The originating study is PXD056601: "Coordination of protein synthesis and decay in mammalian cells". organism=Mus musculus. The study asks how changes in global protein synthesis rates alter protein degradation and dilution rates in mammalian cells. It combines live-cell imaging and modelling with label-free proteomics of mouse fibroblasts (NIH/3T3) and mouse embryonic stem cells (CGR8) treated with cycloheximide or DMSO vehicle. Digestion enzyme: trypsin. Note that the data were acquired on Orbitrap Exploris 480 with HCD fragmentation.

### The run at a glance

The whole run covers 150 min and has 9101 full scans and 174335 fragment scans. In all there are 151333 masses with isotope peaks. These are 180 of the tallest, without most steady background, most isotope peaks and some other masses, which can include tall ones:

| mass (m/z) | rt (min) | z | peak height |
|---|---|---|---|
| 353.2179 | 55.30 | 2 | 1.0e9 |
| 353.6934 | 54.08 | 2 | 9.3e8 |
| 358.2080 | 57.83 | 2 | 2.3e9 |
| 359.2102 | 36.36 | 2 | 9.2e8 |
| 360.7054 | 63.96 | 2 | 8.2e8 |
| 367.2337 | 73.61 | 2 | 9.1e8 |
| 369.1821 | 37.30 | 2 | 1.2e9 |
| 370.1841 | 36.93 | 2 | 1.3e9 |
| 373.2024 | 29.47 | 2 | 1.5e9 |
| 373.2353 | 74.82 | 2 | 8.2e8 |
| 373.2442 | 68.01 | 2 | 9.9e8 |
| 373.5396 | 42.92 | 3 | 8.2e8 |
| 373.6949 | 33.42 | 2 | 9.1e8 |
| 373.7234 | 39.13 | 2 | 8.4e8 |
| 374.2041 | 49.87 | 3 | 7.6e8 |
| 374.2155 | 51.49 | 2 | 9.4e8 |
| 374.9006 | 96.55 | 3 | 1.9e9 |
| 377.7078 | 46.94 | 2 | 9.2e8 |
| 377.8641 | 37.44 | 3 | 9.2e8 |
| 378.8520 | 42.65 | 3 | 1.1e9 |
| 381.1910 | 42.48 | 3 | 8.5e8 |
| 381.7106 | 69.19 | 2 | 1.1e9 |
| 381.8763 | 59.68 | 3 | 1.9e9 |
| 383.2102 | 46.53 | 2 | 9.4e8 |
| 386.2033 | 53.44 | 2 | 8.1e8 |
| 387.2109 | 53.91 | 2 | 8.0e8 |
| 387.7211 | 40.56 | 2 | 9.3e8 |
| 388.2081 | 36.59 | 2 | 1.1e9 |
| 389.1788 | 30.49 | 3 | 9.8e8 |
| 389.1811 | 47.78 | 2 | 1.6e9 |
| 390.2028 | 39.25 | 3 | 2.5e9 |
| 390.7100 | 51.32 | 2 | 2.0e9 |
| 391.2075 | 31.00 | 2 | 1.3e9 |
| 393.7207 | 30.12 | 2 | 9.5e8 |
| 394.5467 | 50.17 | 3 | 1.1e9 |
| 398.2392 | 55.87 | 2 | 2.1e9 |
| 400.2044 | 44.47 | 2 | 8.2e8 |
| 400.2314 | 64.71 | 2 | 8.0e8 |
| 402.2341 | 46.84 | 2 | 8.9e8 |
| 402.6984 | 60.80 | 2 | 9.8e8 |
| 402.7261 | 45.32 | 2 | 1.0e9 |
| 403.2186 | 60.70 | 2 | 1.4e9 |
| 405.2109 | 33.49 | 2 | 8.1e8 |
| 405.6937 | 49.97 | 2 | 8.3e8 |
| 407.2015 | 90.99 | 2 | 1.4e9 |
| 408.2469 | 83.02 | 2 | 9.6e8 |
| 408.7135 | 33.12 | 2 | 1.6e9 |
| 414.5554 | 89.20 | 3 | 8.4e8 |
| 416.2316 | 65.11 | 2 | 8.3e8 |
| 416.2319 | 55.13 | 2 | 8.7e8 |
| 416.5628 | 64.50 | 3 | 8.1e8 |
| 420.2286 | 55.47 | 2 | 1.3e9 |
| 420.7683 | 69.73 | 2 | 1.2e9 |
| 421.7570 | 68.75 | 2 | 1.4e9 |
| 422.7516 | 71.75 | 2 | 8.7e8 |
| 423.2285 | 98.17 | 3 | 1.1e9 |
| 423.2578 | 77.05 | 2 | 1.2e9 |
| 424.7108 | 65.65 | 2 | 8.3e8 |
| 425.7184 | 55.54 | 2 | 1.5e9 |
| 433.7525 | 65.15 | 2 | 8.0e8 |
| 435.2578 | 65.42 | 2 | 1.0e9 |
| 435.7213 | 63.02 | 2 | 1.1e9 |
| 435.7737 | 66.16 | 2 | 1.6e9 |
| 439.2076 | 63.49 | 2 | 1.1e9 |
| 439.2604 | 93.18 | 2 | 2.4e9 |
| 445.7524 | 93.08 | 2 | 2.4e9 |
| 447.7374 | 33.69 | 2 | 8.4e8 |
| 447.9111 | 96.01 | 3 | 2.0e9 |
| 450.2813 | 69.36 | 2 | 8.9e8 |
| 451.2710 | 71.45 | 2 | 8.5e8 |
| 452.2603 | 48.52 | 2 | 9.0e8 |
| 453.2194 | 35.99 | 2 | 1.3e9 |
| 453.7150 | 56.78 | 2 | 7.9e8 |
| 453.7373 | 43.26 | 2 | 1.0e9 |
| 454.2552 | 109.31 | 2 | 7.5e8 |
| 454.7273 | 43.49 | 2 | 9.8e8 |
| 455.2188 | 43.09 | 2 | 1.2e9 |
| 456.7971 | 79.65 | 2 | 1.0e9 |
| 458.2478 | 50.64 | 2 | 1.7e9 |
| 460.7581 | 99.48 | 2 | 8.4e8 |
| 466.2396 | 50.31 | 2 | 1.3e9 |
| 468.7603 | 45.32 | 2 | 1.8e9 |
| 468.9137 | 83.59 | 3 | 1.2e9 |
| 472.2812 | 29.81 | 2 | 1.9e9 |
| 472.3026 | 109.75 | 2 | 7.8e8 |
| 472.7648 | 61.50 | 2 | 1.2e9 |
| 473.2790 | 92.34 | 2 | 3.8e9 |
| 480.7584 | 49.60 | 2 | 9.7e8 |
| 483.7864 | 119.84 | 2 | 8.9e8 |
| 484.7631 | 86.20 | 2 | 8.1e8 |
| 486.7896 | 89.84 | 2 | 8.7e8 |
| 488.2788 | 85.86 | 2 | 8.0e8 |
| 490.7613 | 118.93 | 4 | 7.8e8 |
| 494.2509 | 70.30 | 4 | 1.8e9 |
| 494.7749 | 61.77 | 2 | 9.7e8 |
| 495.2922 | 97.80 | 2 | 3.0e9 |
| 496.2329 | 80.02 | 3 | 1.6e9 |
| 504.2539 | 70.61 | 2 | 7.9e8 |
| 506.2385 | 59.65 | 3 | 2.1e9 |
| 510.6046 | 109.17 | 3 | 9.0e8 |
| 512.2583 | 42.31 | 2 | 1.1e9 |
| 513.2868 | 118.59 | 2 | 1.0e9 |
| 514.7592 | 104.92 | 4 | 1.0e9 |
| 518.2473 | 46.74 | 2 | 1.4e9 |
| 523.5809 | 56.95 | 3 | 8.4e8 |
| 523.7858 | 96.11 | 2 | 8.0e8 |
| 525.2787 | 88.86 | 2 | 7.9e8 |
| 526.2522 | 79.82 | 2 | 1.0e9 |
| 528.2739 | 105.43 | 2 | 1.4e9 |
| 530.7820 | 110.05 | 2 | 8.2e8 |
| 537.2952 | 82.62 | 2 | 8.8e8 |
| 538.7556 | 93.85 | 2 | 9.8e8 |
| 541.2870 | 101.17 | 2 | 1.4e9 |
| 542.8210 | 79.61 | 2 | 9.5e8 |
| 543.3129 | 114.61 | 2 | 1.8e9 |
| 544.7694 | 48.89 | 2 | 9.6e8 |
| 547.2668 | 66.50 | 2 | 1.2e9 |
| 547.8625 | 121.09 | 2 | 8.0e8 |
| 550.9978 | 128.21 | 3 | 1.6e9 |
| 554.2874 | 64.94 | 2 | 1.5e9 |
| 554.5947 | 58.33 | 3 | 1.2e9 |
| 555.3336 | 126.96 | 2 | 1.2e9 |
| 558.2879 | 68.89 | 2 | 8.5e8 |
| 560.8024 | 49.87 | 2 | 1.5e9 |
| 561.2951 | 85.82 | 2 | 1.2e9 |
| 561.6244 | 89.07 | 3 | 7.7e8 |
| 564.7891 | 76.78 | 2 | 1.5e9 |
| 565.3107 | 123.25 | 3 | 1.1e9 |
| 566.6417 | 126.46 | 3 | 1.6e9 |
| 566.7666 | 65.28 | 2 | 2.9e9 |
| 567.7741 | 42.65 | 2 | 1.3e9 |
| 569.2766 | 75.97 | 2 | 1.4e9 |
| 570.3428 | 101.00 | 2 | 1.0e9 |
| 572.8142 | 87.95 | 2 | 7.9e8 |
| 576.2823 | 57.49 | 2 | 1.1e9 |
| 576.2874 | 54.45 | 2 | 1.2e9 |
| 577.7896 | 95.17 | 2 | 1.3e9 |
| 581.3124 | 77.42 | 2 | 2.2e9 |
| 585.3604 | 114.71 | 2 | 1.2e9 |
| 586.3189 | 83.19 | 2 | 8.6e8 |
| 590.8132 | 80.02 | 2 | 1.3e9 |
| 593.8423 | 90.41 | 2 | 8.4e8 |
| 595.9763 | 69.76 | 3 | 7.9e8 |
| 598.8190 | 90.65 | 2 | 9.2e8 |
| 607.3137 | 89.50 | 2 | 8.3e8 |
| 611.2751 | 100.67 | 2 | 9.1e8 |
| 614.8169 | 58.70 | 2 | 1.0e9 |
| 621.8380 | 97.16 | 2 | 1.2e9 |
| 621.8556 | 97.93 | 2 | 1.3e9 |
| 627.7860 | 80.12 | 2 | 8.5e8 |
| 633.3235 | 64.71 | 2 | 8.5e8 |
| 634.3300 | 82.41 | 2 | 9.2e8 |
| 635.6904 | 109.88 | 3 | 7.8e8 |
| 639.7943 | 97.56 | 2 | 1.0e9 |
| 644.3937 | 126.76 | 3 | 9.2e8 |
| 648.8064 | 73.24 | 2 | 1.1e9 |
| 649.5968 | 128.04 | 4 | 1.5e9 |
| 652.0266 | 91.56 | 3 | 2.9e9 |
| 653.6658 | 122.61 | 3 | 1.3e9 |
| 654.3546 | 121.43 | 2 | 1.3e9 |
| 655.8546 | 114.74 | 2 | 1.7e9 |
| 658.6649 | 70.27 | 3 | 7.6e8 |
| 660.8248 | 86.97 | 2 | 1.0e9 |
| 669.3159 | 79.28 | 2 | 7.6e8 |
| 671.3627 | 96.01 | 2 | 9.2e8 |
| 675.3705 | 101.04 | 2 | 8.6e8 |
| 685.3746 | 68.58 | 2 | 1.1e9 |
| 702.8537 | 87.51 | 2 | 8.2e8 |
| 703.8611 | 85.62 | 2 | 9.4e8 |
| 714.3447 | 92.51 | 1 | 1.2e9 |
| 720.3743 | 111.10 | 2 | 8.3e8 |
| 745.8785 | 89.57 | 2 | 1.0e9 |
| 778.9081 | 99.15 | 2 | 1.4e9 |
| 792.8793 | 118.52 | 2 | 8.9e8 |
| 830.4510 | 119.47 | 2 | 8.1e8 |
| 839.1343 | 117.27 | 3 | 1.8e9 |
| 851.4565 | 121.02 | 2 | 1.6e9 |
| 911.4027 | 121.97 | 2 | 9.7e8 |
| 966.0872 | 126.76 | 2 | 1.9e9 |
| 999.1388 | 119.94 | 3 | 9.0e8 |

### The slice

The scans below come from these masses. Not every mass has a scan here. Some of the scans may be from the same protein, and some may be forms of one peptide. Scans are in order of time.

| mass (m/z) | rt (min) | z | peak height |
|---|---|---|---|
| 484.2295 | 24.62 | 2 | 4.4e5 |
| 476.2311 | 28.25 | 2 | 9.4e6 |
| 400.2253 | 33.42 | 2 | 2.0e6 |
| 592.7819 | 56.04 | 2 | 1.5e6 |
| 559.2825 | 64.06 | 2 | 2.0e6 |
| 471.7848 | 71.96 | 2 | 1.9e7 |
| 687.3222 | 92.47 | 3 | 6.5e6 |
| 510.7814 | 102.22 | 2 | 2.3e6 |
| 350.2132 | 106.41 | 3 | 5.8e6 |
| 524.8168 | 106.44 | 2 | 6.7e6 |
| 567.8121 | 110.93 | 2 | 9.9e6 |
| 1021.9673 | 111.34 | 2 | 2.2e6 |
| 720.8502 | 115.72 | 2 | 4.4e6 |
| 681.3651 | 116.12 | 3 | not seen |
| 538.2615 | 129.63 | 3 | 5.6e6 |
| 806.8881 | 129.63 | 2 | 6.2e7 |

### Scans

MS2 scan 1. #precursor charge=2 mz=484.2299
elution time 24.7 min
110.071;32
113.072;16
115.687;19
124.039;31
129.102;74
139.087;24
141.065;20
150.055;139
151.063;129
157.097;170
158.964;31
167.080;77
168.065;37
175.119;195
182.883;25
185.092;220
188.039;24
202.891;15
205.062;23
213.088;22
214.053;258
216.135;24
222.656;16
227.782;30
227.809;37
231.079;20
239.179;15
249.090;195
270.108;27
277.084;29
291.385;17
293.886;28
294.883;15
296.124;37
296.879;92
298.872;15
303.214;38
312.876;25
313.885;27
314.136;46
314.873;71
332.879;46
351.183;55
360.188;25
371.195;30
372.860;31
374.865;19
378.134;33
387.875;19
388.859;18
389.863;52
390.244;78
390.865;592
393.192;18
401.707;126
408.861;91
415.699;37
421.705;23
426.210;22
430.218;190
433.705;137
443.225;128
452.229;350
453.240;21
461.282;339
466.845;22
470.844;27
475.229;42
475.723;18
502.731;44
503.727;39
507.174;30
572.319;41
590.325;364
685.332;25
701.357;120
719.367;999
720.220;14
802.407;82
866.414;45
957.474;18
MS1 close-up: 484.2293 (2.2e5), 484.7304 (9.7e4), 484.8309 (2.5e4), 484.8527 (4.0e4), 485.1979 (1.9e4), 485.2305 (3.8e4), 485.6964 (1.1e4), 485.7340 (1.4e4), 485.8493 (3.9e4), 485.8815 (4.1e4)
Fragment ions: 175.119 (y(1) +R); 303.214 (y(2) +K); 390.244 (y(3) +S); 461.282 (y(4) +A); 590.325 (y(5) +E); 719.367 (y(6) +E); 360.188 (y(6)^2); 433.705 (y(7)^2 +M[Oxidation]); 249.090 (b(2) +TM[Oxidation]); 378.134 (b(3) +E); 507.174 (b(4) +E); 572.319 (y(5)-H2O); 701.357 (y(6)-H2O); 351.183 (y(6)-H2O^2); 802.407 (y(7)-CH4SO); 401.707 (y(7)-CH4SO^2); 185.092 (b(2)-CH4SO); 231.079 (b(2)-H2O); 314.136 (b(3)-CH4SO); 452.229 (prec-CH4SO^2); 216.135 (internal-SK); 277.084 (internal-M[Oxidation]E)
Suggested sequence: TM[Oxidation]EEASKR (confidence 0.99)

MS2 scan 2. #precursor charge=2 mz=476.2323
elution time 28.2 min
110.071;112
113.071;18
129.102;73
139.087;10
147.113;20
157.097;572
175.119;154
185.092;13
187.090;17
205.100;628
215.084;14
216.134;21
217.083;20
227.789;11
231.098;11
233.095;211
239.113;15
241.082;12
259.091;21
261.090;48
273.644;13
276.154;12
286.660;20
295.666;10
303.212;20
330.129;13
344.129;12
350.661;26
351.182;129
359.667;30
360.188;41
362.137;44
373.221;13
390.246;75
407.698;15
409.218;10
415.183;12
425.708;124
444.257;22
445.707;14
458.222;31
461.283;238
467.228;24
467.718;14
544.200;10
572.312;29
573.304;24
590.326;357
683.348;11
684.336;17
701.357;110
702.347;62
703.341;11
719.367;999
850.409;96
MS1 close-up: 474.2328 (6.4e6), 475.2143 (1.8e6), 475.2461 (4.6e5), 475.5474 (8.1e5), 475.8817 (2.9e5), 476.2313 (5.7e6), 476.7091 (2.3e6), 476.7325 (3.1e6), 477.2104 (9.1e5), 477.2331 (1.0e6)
Compared with scan 1, this peptide measures about 16.00 Da lighter. Recurring here: that scan's y(1), y(2), y(3), y(4), y(5), y(6) and y(6)^2. Moved by the same mass, divided by the ion's charge: that scan's b(2) to 233.095, b(3) to 362.137, y(7)^2 to 425.708.
Fragment ions: 175.119 (y(1) +R); 303.212 (y(2) +K); 390.246 (y(3) +S); 461.283 (y(4) +A); 590.326 (y(5) +E); 295.666 (y(5)^2); 719.367 (y(6) +E); 360.188 (y(6)^2); 850.409 (y(7) +M); 425.708 (y(7)^2); 233.095 (b(2) +TM); 362.137 (b(3) +E); 373.221 (y(3)-NH3); 444.257 (y(4)-NH3); 572.312 (y(5)-H2O); 573.304 (y(5)-NH3); 286.660 (y(5)-H2O^2); 701.357 (y(6)-H2O); 702.347 (y(6)-NH3); 351.182 (y(6)-H2O^2); 215.084 (b(2)-H2O); 344.129 (b(3)-H2O); 205.100 (a(2)); 467.228 (prec-H2O^2); 467.718 (prec-NH3^2); 216.134 (internal-SK); 231.098 (internal-EE-CO); 241.082 (internal-EE-H2O); 259.091 (internal-EE); 261.090 (internal-ME); 330.129 (internal-EEA)
Suggested sequence: TMEEASKR (confidence 0.99)

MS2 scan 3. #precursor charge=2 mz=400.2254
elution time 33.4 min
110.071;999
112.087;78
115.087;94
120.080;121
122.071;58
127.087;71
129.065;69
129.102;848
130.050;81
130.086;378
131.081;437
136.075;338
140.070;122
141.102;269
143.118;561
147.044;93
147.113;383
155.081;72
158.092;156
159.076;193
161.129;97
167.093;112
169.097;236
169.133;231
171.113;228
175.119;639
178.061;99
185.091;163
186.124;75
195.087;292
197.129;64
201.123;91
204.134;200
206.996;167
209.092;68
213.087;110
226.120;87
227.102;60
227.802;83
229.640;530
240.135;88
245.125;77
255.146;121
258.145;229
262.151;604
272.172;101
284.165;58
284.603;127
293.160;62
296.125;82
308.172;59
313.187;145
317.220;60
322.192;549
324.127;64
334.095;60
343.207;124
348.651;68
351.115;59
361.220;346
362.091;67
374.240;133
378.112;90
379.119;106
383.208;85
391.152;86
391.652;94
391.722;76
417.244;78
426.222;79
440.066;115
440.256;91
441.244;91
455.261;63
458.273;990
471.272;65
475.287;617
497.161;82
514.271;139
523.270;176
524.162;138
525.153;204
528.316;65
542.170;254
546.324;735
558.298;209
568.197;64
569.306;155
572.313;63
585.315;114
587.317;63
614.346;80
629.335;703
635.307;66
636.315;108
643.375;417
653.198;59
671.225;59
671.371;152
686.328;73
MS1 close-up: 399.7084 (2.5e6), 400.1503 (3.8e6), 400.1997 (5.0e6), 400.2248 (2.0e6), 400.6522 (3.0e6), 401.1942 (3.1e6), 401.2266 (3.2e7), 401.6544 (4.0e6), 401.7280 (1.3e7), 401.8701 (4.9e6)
Fragment ions: 175.119 (y(1) +R); 272.172 (y(2) +P); 343.207 (y(3) +A); 471.272 (y(4) +Q); 558.298 (y(5) +S); 629.335 (y(6) +A); 171.113 (b(2) +AV); 158.092 (y(1)-NH3); 255.146 (y(2)-NH3); 143.118 (a(2)); 112.087 (R-NH3 immonium)
Suggested sequence: AVASQAPR (confidence 0.80); AVAPGGATR (confidence 0.15)
More than one sequence is compatible with the scan.

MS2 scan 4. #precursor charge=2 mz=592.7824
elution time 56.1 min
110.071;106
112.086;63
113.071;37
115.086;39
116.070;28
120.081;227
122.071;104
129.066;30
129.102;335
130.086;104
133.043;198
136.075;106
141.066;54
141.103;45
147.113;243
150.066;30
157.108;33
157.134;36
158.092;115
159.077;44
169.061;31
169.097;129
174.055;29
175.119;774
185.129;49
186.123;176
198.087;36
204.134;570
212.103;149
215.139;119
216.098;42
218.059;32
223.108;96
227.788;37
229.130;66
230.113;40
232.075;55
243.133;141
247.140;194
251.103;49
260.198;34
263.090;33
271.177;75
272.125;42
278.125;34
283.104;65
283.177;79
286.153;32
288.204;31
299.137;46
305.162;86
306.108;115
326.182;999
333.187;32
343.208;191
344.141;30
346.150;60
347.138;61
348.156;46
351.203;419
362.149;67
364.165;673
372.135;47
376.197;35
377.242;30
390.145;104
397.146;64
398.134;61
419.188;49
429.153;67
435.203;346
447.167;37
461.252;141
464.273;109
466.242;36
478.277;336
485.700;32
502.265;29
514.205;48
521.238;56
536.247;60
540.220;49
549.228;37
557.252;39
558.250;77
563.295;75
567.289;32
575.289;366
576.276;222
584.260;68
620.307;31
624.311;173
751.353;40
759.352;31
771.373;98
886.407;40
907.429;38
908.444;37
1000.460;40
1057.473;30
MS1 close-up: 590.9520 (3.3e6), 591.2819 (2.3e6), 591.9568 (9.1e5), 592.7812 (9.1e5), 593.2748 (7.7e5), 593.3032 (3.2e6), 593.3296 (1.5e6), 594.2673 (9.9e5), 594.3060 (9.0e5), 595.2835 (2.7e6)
Fragment ions: 175.119 (y(1) +R); 620.307 (y(5)); 751.353 (y(6) +M); 159.077 (b(2) +GT); 306.108 (b(3) +M[Oxidation]); 157.108 (y(1)-H2O); 158.092 (y(1)-NH3); 141.066 (b(2)-H2O); 584.260 (prec-NH3^2); 112.086 (R-NH3 immonium)
Suggested sequence: GTM[Oxidation]KMM[Oxidation]QAVR (confidence 0.65); GTM[Oxidation]KM[Oxidation]MQAVR (confidence 0.20)
Positional isomers that this scan does not fully resolve.

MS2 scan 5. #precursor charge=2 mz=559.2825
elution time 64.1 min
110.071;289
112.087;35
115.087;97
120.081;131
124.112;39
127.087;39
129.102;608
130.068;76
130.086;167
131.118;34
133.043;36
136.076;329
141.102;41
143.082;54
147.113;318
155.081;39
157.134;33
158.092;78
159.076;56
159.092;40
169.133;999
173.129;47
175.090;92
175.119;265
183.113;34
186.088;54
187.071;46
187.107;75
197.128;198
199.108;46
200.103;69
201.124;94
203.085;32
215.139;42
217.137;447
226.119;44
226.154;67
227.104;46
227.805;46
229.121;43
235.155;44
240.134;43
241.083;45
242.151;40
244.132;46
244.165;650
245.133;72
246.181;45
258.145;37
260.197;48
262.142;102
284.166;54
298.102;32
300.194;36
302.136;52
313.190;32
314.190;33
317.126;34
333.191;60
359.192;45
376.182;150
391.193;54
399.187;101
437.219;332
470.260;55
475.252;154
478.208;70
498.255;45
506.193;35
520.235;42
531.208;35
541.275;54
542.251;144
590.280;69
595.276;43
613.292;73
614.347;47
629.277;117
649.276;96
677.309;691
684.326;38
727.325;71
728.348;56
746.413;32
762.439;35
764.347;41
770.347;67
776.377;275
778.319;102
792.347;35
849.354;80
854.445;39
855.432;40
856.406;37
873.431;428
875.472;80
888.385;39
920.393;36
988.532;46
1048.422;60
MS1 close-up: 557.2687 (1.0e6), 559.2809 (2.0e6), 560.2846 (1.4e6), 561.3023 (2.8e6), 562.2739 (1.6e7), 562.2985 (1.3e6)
Fragment ions: 147.113 (y(1) +K); 262.142 (y(2) +D); 376.182 (y(3) +N); 475.252 (y(4) +V); 590.280 (y(5) +D); 677.309 (y(6) +S); 776.377 (y(7) +V); 873.431 (y(8) +P); 437.219 (y(8)^2); 245.133 (b(2) +LM); 129.102 (y(1)-H2O); 130.086 (y(1)-NH3); 244.132 (y(2)-H2O); 855.432 (y(8)-H2O); 856.406 (y(8)-NH3); 217.137 (a(2)); 314.190 (a(3)); 302.136 (internal-VSD); 399.187 (internal-PVSD); 498.255 (internal-PVSDV)
Suggested sequence: LMPVSDVNDK (confidence 0.99)

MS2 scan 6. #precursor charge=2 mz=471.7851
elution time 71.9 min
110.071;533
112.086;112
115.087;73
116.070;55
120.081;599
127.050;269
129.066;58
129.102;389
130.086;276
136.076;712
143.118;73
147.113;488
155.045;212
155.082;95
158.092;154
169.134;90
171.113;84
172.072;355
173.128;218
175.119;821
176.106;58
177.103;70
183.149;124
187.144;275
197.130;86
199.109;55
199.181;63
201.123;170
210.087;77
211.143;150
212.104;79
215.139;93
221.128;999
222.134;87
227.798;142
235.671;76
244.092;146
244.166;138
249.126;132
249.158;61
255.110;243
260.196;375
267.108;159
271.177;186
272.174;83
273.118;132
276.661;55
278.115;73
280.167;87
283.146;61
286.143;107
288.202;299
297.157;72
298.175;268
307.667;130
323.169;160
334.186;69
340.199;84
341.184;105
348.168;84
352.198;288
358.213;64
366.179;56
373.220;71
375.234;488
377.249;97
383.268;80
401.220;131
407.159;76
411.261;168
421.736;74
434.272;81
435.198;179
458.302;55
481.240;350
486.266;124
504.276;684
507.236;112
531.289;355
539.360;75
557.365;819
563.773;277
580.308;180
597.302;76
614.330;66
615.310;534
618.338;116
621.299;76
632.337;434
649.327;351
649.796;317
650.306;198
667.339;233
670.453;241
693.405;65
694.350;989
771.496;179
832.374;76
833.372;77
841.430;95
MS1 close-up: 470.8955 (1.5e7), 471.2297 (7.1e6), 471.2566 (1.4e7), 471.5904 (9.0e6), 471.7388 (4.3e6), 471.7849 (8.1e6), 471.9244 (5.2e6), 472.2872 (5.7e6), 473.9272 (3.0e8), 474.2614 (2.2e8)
Fragment ions: 147.113 (y(1) +K); 260.196 (y(2) +I); 235.671 (y(4)^2 +PI); 557.365 (y(5) +S); 670.453 (y(6) +I); 771.496 (y(7) +T); 172.072 (b(2) +GN); 273.118 (b(3) +T); 129.102 (y(1)-H2O); 130.086 (y(1)-NH3); 539.360 (y(5)-H2O); 377.249 (y(7)-H2O^2); 434.272 (y(8)-H2O^2); 155.045 (b(2)-NH3); 255.110 (b(3)-H2O)
Suggested sequence: GNTISPIIK (confidence 0.99)
Looks chimeric with: TLHEVSLQESIR (3+, m/z 471.26): 175.119 (y(1)); 215.139 (b(2)); 288.202 (y(2)); 352.198 (b(3)); 375.234 (y(3)); 481.240 (b(4)); 504.276 (y(4)); 580.308 (b(5)); 632.337 (y(5)); 667.339 (b(6))

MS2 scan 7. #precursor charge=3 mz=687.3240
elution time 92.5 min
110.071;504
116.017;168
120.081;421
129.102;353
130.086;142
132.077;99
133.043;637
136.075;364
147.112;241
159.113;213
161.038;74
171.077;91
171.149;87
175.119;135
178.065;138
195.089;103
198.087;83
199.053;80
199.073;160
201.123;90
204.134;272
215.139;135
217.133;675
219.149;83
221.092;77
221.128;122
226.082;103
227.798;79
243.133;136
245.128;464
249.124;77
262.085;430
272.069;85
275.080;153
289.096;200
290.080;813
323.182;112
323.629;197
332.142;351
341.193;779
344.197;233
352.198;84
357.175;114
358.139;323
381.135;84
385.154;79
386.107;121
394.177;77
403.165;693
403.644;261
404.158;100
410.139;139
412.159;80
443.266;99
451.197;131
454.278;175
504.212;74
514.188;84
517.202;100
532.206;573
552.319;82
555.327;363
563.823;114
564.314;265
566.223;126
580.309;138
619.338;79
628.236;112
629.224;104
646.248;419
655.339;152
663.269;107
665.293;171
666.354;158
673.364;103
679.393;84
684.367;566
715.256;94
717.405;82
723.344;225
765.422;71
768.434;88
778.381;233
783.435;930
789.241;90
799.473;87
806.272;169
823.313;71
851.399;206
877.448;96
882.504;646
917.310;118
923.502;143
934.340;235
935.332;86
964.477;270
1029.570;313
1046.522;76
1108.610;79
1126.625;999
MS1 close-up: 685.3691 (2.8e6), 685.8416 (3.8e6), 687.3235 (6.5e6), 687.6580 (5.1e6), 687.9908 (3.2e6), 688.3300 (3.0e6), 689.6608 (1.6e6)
Fragment ions: 147.112 (y(1) +K); 204.134 (y(2) +G); 341.193 (y(3) +H); 454.278 (y(4) +L); 555.327 (y(5) +T); 684.367 (y(6) +E); 783.435 (y(7) +V); 882.504 (y(8) +V); 1029.570 (y(9) +F); 1126.625 (y(10) +P); 290.080 (b(2) +C[Carbamidomethyl]E); 403.165 (b(3) +L); 532.206 (b(4) +E); 646.248 (b(5) +N); 806.272 (b(6) +C[Carbamidomethyl]); 934.340 (b(7) +Q); 129.102 (y(1)-H2O); 130.086 (y(1)-NH3); 323.182 (y(3)-H2O); 666.354 (y(6)-H2O); 765.422 (y(7)-H2O); 1108.610 (y(10)-H2O); 619.338 (y(11)-NH3^2); 272.069 (b(2)-H2O); 385.154 (b(3)-H2O); 628.236 (b(5)-H2O); 629.224 (b(5)-NH3); 917.310 (b(7)-NH3); 133.043 (a(1)); 262.085 (a(2)); 504.212 (a(4)); 195.089 (internal-HG); 215.139 (internal-TL); 217.133 (internal-PF-CO); 243.133 (internal-EL); 245.128 (internal-PF); 275.080 (internal-NC[Carbamidomethyl]); 289.096 (internal-C[Carbamidomethyl]Q); 344.197 (internal-PFV); 352.198 (internal-TLH); 357.175 (internal-LEN); 443.266 (internal-PFVV); 110.071 (H immonium); 120.081 (F immonium)
Suggested sequence: C[Carbamidomethyl]ELENC[Carbamidomethyl]QPFVVETLHGK (confidence 0.99)

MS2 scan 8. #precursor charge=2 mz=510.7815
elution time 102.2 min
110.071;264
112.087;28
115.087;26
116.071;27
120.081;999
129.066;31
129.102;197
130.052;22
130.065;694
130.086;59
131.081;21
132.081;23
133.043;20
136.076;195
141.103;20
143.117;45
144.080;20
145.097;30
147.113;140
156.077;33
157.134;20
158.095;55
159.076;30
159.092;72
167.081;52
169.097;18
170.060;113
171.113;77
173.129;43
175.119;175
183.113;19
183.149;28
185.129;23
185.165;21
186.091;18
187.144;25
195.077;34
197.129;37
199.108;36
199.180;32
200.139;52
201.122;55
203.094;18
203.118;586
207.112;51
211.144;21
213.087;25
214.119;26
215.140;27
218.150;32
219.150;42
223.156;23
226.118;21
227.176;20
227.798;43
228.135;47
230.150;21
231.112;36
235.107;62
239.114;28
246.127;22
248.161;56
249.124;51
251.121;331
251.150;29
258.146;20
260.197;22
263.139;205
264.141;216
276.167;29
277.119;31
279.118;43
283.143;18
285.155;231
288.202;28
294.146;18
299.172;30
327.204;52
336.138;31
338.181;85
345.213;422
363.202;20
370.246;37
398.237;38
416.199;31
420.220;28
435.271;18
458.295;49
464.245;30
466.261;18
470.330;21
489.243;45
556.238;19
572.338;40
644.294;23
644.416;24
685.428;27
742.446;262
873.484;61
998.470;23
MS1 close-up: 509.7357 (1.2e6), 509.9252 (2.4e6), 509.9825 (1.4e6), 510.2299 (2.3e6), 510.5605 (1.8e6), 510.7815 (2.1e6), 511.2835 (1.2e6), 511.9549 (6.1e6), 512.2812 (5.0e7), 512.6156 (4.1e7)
Fragment ions: 147.113 (y(1) +K); 248.161 (y(2) +T); 345.213 (y(3) +P); 458.295 (y(4) +I); 572.338 (y(5) +N); 685.428 (y(6) +I); 742.446 (y(7) +G); 873.484 (y(8) +M); 279.118 (b(2) +FM); 336.138 (b(3) +G); 129.102 (y(1)-H2O); 130.086 (y(1)-NH3); 230.150 (y(2)-H2O); 327.204 (y(3)-H2O); 251.121 (a(2)); 285.155 (internal-GIN); 398.237 (internal-GINI); 416.199 (internal-MGIN); 120.081 (F immonium)
Suggested sequence: FMGINIPTK (confidence 0.99)

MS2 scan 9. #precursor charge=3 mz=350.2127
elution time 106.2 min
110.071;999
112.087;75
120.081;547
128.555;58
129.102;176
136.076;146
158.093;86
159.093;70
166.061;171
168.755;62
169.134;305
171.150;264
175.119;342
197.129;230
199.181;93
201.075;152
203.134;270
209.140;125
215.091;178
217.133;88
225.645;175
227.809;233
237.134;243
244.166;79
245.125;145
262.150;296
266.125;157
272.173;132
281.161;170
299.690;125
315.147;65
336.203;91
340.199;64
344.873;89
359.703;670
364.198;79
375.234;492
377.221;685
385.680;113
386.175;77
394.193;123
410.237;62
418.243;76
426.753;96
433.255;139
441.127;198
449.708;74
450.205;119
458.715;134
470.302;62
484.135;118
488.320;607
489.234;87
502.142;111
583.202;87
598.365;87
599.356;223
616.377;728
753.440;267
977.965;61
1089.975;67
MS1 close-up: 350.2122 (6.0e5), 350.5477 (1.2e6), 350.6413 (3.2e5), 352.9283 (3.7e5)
Fragment ions: 175.119 (y(1) +R); 262.150 (y(2) +S); 375.234 (y(3) +L); 488.320 (y(4) +L); 616.377 (y(5) +Q); 753.440 (y(6) +H); 377.221 (y(6)^2); 426.753 (y(7)^2 +V); 197.129 (b(2) +PV); 433.255 (b(4) +VH); 217.133 (b(4)^2); 281.161 (b(5)^2 +Q); 158.093 (y(1)-NH3); 245.125 (y(2)-NH3); 470.302 (y(4)-H2O); 598.365 (y(5)-H2O); 599.356 (y(5)-NH3); 299.690 (y(5)-H2O^2); 418.243 (y(7)-NH3^2); 169.134 (a(2)); 209.140 (internal-VH-CO); 237.134 (internal-VH); 266.125 (internal-HQ); 336.203 (internal-VVH); 110.071 (H immonium); 112.087 (R-NH3 immonium)
Suggested sequence: PVVHQLLSR (confidence 0.99)

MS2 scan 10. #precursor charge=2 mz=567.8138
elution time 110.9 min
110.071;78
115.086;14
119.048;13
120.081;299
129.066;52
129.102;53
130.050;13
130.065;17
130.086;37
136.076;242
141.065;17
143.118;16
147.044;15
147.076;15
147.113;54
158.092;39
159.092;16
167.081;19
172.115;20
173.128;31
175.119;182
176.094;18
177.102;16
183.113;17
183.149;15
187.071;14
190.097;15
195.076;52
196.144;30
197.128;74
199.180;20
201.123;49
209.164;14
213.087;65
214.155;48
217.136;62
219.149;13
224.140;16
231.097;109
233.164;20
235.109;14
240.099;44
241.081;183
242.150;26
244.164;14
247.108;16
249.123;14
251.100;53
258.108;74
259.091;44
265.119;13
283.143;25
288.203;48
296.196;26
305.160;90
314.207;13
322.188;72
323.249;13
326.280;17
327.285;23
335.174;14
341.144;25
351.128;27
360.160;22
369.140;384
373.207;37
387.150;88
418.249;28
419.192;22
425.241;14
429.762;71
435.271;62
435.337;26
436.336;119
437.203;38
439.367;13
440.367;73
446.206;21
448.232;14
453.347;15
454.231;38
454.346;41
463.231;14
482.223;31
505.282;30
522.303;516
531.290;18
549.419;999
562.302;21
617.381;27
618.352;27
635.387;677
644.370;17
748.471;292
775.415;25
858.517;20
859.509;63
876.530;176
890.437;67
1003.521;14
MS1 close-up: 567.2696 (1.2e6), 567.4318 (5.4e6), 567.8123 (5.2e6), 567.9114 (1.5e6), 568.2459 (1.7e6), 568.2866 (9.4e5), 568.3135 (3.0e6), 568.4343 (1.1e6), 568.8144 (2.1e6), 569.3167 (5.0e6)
Fragment ions: 175.119 (y(1) +R); 322.188 (y(2) +F); 435.271 (y(3) +L); 522.303 (y(4) +S); 635.387 (y(5) +I); 748.471 (y(6) +I); 876.530 (y(7) +Q); 259.091 (b(2) +EE); 387.150 (b(3) +Q); 158.092 (y(1)-NH3); 305.160 (y(2)-NH3); 418.249 (y(3)-NH3); 617.381 (y(5)-H2O); 858.517 (y(7)-H2O); 859.509 (y(7)-NH3); 429.762 (y(7)-H2O^2); 241.081 (b(2)-H2O); 369.140 (b(3)-H2O); 482.223 (b(4)-H2O); 231.097 (a(2)); 173.128 (internal-IS-CO); 183.113 (internal-IS-H2O); 201.123 (internal-IS); 214.155 (internal-QI-CO); 240.099 (internal-EQ-H2O); 242.150 (internal-QI); 258.108 (internal-EQ); 296.196 (internal-IIS-H2O); 314.207 (internal-IIS); 120.081 (F immonium)
Suggested sequence: EEQIISLFR (confidence 0.99)

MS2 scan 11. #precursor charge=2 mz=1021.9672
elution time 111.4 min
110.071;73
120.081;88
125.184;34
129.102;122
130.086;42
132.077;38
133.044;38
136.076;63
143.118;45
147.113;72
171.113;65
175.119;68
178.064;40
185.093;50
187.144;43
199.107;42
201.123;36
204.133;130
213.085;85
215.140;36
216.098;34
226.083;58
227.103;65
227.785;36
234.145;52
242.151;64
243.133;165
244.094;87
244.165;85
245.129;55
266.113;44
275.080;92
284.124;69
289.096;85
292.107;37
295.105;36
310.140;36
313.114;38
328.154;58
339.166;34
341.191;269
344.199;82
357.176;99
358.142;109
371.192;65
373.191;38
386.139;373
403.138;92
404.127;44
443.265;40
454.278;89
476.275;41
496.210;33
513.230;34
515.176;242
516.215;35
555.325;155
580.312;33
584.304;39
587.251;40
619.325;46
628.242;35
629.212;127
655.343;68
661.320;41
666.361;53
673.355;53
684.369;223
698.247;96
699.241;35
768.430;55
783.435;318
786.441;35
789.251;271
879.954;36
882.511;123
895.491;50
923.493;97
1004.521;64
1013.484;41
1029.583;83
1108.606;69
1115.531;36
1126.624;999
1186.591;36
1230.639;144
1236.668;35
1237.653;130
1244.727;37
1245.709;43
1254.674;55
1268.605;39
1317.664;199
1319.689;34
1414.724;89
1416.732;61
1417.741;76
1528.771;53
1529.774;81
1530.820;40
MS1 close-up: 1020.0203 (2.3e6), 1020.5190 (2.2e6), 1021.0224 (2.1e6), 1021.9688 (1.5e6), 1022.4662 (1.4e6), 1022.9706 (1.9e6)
Relative to scan 7, the neutral mass is about 17.03 Da lighter. Shared peaks include that scan's y(3), y(4), y(5), y(6), y(7), y(8), y(9) and y(10). Moved by the same mass: scan 7's b(3) to 386.139, b(4) to 515.176, b(5) to 629.212, b(6) to 789.251.
Fragment ions: 147.113 (y(1) +K); 204.133 (y(2) +G); 341.191 (y(3) +H); 454.278 (y(4) +L); 555.325 (y(5) +T); 684.369 (y(6) +E); 783.435 (y(7) +V); 882.511 (y(8) +V); 1029.583 (y(9) +F); 1126.624 (y(10) +P); 1254.674 (y(11) +Q); 1414.724 (y(12) +C[Carbamidomethyl]); 1528.771 (y(13) +N); 386.139 (b(3) +C[Pyro-carbamidomethyl]EL); 515.176 (b(4) +E); 629.212 (b(5) +N); 789.251 (b(6) +C[Carbamidomethyl]); 129.102 (y(1)-H2O); 130.086 (y(1)-NH3); 666.361 (y(6)-H2O); 1108.606 (y(10)-H2O); 1236.668 (y(11)-H2O); 1237.653 (y(11)-NH3); 619.325 (y(11)-NH3^2); 358.142 (a(3)); 187.144 (internal-TL-CO); 215.140 (internal-TL); 216.098 (internal-EN-CO); 226.083 (internal-EN-H2O); 243.133 (internal-EL); 244.094 (internal-EN); 245.129 (internal-PF); 275.080 (internal-NC[Carbamidomethyl]); 289.096 (internal-C[Carbamidomethyl]Q); 339.166 (internal-LEN-H2O); 344.199 (internal-PFV); 357.176 (internal-LEN); 403.138 (internal-NC[Carbamidomethyl]Q); 443.265 (internal-PFVV); 673.355 (internal-PFVVET); 110.071 (H immonium); 120.081 (F immonium); 133.044 (C(cam) immonium); 1529.774 (y(13)+i)
Suggested sequence: C[Pyro-carbamidomethyl]ELENC[Carbamidomethyl]QPFVVETLHGK (confidence 0.70)

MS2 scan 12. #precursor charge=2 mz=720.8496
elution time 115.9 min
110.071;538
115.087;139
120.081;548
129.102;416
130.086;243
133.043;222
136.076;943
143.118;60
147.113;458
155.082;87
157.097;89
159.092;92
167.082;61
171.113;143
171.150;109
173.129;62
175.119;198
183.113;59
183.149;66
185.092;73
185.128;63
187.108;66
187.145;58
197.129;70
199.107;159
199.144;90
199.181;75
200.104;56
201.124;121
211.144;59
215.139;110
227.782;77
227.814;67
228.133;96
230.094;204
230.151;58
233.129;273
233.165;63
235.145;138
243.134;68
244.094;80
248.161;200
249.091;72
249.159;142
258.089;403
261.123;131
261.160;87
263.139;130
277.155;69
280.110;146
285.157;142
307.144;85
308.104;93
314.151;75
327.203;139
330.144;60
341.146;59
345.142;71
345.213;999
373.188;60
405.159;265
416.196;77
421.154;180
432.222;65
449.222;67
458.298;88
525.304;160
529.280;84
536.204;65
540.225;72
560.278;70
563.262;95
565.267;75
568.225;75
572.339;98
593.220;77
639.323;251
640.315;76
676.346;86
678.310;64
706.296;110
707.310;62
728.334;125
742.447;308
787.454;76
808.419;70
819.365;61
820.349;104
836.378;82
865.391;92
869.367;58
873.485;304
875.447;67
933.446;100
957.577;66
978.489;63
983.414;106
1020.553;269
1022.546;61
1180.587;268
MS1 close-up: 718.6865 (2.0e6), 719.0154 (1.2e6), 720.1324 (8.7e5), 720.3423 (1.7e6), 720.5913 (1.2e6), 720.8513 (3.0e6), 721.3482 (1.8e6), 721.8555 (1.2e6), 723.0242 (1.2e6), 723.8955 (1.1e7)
Relative to scan 8, this peptide measures about 420.14 Da heavier. The peaks in common include that scan's y(1), y(2), y(3), y(4), y(5), y(7) and y(8).
Fragment ions: 147.113 (y(1) +K); 248.161 (y(2) +T); 345.213 (y(3) +P); 458.298 (y(4) +I); 572.339 (y(5) +N); 742.447 (y(7) +GI); 873.485 (y(8) +M); 1020.553 (y(9) +F); 1180.587 (y(10) +C[Carbamidomethyl]); 639.323 (y(11)^2 +P); 261.123 (b(2) +YP); 421.154 (b(3) +C[Carbamidomethyl]); 568.225 (b(4) +F); 869.367 (b(7) +MGI); 983.414 (b(8) +N); 129.102 (y(1)-H2O); 130.086 (y(1)-NH3); 230.151 (y(2)-H2O); 327.203 (y(3)-H2O); 233.129 (a(2)); 540.225 (a(4)); 143.118 (internal-GI-CO); 171.113 (internal-GI); 183.149 (internal-IP-CO); 199.107 (internal-PT); 211.144 (internal-IP); 228.133 (internal-IN); 230.094 (internal-PC[Carbamidomethyl]-CO); 258.089 (internal-PC[Carbamidomethyl]); 280.110 (internal-C[Carbamidomethyl]F-CO); 285.157 (internal-GIN); 308.104 (internal-C[Carbamidomethyl]F); 405.159 (internal-PC[Carbamidomethyl]F); 416.196 (internal-MGIN); 449.222 (internal-FMGI); 593.220 (internal-PC[Carbamidomethyl]FMG); 120.081 (F immonium); 133.043 (C(cam) immonium); 136.076 (Y immonium)
Suggested sequence: YPC[Carbamidomethyl]FMGINIPTK (confidence 0.90)

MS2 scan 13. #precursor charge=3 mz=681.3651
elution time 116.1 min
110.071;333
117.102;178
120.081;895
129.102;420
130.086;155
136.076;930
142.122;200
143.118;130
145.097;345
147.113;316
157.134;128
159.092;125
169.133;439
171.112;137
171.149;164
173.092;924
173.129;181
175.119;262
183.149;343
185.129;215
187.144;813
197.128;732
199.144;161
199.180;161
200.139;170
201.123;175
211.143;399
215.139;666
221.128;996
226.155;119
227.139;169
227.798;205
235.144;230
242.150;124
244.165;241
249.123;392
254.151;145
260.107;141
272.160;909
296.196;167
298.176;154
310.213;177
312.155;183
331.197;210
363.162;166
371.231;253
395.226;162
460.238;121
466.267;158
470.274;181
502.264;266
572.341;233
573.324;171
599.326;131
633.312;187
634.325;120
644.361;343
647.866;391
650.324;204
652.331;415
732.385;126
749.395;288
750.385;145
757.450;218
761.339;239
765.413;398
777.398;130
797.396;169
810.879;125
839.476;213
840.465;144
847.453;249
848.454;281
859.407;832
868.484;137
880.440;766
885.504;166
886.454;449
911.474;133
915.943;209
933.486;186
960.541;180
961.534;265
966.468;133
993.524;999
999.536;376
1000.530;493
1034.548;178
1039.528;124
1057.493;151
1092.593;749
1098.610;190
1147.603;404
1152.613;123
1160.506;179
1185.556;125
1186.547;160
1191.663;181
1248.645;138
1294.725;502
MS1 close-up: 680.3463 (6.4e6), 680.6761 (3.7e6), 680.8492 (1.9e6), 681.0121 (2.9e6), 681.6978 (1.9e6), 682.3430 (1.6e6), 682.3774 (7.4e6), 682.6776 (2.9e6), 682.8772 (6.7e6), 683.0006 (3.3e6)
Fragment ions: 175.119 (y(1) +R); 749.395 (y(6)); 886.454 (y(7) +H); 999.536 (y(8) +L); 1098.610 (y(9) +V); 1294.725 (y(11) +PV); 647.866 (y(11)^2); 840.465 (y(15)^2); 249.123 (b(2) +TF); 363.162 (b(3) +N); 221.128 (a(2)); 110.071 (H immonium); 120.081 (F immonium)
Suggested sequence: TFNLNSAPVVLHQEFLGR (confidence 0.90)

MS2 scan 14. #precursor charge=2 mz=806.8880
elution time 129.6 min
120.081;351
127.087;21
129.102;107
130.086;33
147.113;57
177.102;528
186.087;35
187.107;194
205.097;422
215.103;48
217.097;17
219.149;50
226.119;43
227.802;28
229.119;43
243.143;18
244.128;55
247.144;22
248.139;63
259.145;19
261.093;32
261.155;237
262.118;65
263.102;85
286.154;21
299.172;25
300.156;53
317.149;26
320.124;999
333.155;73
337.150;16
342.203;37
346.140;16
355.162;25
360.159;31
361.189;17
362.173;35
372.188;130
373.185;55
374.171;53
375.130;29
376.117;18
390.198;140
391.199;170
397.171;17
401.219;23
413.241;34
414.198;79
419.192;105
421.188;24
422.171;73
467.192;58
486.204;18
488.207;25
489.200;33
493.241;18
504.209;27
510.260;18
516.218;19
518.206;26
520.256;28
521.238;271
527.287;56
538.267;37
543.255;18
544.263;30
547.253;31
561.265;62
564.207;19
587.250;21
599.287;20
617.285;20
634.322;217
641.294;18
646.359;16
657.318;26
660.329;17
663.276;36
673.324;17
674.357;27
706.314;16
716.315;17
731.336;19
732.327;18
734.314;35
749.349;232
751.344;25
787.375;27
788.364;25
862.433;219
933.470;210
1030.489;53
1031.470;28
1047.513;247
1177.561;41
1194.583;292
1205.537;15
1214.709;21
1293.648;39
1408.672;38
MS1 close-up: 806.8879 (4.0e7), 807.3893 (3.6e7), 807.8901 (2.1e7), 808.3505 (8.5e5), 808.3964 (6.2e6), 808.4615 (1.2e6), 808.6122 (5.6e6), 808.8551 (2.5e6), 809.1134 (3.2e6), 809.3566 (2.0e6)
Fragment ions: 147.113 (y(1) +K); 261.155 (y(2) +N); 390.198 (y(3) +E); 521.238 (y(4) +M); 634.322 (y(5) +L); 749.349 (y(6) +D); 862.433 (y(7) +L); 933.470 (y(8) +A); 1047.513 (y(9) +N); 1194.583 (y(10) +F); 1293.648 (y(11) +V); 1408.672 (y(12) +D); 205.097 (b(2) +GF); 320.124 (b(3) +D); 419.192 (b(4) +V); 751.344 (b(7) +FNA); 129.102 (y(1)-H2O); 130.086 (y(1)-NH3); 243.143 (y(2)-H2O); 244.128 (y(2)-NH3); 372.188 (y(3)-H2O); 504.209 (y(4)-NH3); 731.336 (y(6)-H2O); 732.327 (y(6)-NH3); 1030.489 (y(9)-NH3); 1177.561 (y(10)-NH3); 663.276 (b(6)-NH3); 734.314 (b(7)-NH3); 177.102 (a(2)); 391.199 (a(4)); 186.087 (internal-NA); 187.107 (internal-DV-CO); 215.103 (internal-DV); 219.149 (internal-VF-CO); 229.119 (internal-LD); 247.144 (internal-VF); 262.118 (internal-FN); 263.102 (internal-FD); 299.172 (internal-NAL); 300.156 (internal-ALD); 333.155 (internal-FNA); 342.203 (internal-LDL); 360.159 (internal-DLM); 361.189 (internal-VFN); 362.173 (internal-FDV); 374.171 (internal-LME); 375.130 (internal-MEN); 413.241 (internal-ALDL); 414.198 (internal-NALD); 489.200 (internal-DLME); 120.081 (F immonium)
Suggested sequence: GFDVFNALDLMENK (confidence 0.99)

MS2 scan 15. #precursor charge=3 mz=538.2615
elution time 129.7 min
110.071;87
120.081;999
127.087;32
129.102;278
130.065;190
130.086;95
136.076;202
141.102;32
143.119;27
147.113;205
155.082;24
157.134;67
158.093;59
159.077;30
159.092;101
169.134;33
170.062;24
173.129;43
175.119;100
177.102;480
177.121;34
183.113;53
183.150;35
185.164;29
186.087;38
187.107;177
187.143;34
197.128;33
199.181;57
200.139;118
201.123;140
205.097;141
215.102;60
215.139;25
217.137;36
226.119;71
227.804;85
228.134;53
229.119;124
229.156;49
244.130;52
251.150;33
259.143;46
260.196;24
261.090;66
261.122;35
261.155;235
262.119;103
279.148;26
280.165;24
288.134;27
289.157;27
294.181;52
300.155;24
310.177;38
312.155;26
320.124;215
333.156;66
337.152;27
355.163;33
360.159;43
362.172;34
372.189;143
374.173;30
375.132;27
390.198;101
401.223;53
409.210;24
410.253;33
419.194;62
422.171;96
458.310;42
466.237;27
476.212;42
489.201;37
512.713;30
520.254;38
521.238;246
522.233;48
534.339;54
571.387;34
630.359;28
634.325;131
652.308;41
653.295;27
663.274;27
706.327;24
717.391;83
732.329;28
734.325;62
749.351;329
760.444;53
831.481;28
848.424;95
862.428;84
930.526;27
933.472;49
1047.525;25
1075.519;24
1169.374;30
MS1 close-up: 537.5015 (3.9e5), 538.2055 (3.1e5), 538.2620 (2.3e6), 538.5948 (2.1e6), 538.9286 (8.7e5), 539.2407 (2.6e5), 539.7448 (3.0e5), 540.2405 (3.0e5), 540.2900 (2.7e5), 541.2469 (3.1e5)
Same neutral mass as scan 14, at another charge and at about the same time. The peaks in common include scan 14's y(2), y(3), y(4), y(5), y(6), y(7), y(8) and y(9).
Fragment ions: 147.113 (y(1) +K); 261.155 (y(2) +N); 390.198 (y(3) +E); 521.238 (y(4) +M); 261.122 (y(4)^2); 634.325 (y(5) +L); 749.351 (y(6) +D); 862.428 (y(7) +L); 933.472 (y(8) +A); 1047.525 (y(9) +N); 205.097 (b(2) +GF); 320.124 (b(3) +D); 419.194 (b(4) +V); 129.102 (y(1)-H2O); 130.086 (y(1)-NH3); 244.130 (y(2)-NH3); 372.189 (y(3)-H2O); 732.329 (y(6)-NH3); 663.274 (b(6)-NH3); 734.325 (b(7)-NH3); 1075.519 (b(10)-NH3); 177.102 (a(2)); 158.093 (internal-NA-CO); 186.087 (internal-NA); 187.107 (internal-DV-CO); 201.123 (internal-LD-CO); 215.102 (internal-DV); 229.119 (internal-LD); 261.090 (internal-ME); 262.119 (internal-FN); 300.155 (internal-ALD); 333.156 (internal-FNA); 360.159 (internal-DLM); 362.172 (internal-FDV); 374.173 (internal-LME); 375.132 (internal-MEN); 476.212 (internal-DVFN); 489.201 (internal-DLME); 120.081 (F immonium)
Suggested sequence: GFDVFNALDLMENK (confidence 0.99)

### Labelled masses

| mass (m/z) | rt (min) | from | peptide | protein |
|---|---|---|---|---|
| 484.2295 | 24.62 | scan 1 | TM[Oxidation]EEASKR | Nmt1 |
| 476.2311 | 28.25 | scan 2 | TMEEASKR | Nmt1 |
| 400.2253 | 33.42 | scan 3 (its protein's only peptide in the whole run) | AVASQAPR (uncertain) | Pclaf, if the peptide is right (rests on one peptide) |
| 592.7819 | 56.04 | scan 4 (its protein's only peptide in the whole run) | GTM[Oxidation]KMM[Oxidation]QAVR (site uncertain) | Gfod1 (rests on one peptide) |
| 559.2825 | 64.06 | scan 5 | LMPVSDVNDK | Ppat |
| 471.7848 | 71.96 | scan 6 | GNTISPIIK | Ppat |
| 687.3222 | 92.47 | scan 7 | C[Carbamidomethyl]ELENC[Carbamidomethyl]QPFVVETLHGK | Ppat |
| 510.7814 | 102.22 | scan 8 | FMGINIPTK | Ppat |
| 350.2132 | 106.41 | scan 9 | PVVHQLLSR | Nmt1 |
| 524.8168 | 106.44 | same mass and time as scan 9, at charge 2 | PVVHQLLSR | Nmt1 |
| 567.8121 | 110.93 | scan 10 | EEQIISLFR | Lactb2 |
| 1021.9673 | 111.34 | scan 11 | C[Pyro-carbamidomethyl]ELENC[Carbamidomethyl]QPFVVETLHGK (uncertain) | Ppat, if the peptide is right |
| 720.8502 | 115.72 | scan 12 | YPC[Carbamidomethyl]FMGINIPTK | Ppat |
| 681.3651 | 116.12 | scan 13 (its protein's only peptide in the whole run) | TFNLNSAPVVLHQEFLGR | Pdss2 (rests on one peptide) |
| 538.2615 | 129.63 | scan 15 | GFDVFNALDLMENK | Nmt1 (or a close relative) |
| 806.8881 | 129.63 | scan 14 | GFDVFNALDLMENK | Nmt1 (or a close relative) |

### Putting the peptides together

- Scans 1, 2, 9, 14 and 15: 3 peptides of Glycylpeptide N-tetradecanoyltransferase 1 (Nmt1, O70310). These scans cover residues 108-115, 347-355 and 446-459 of its 496 residues. 1 of the peptides could also come from a close relative.
- Scans 5, 6, 7, 8 and 12: 5 peptides of Amidophosphoribosyltransferase (Ppat, Q8CIH9). These scans cover residues 100-116, 211-220, 395-403 and 424-435 of its 517 residues. Scan 11 may belong here too.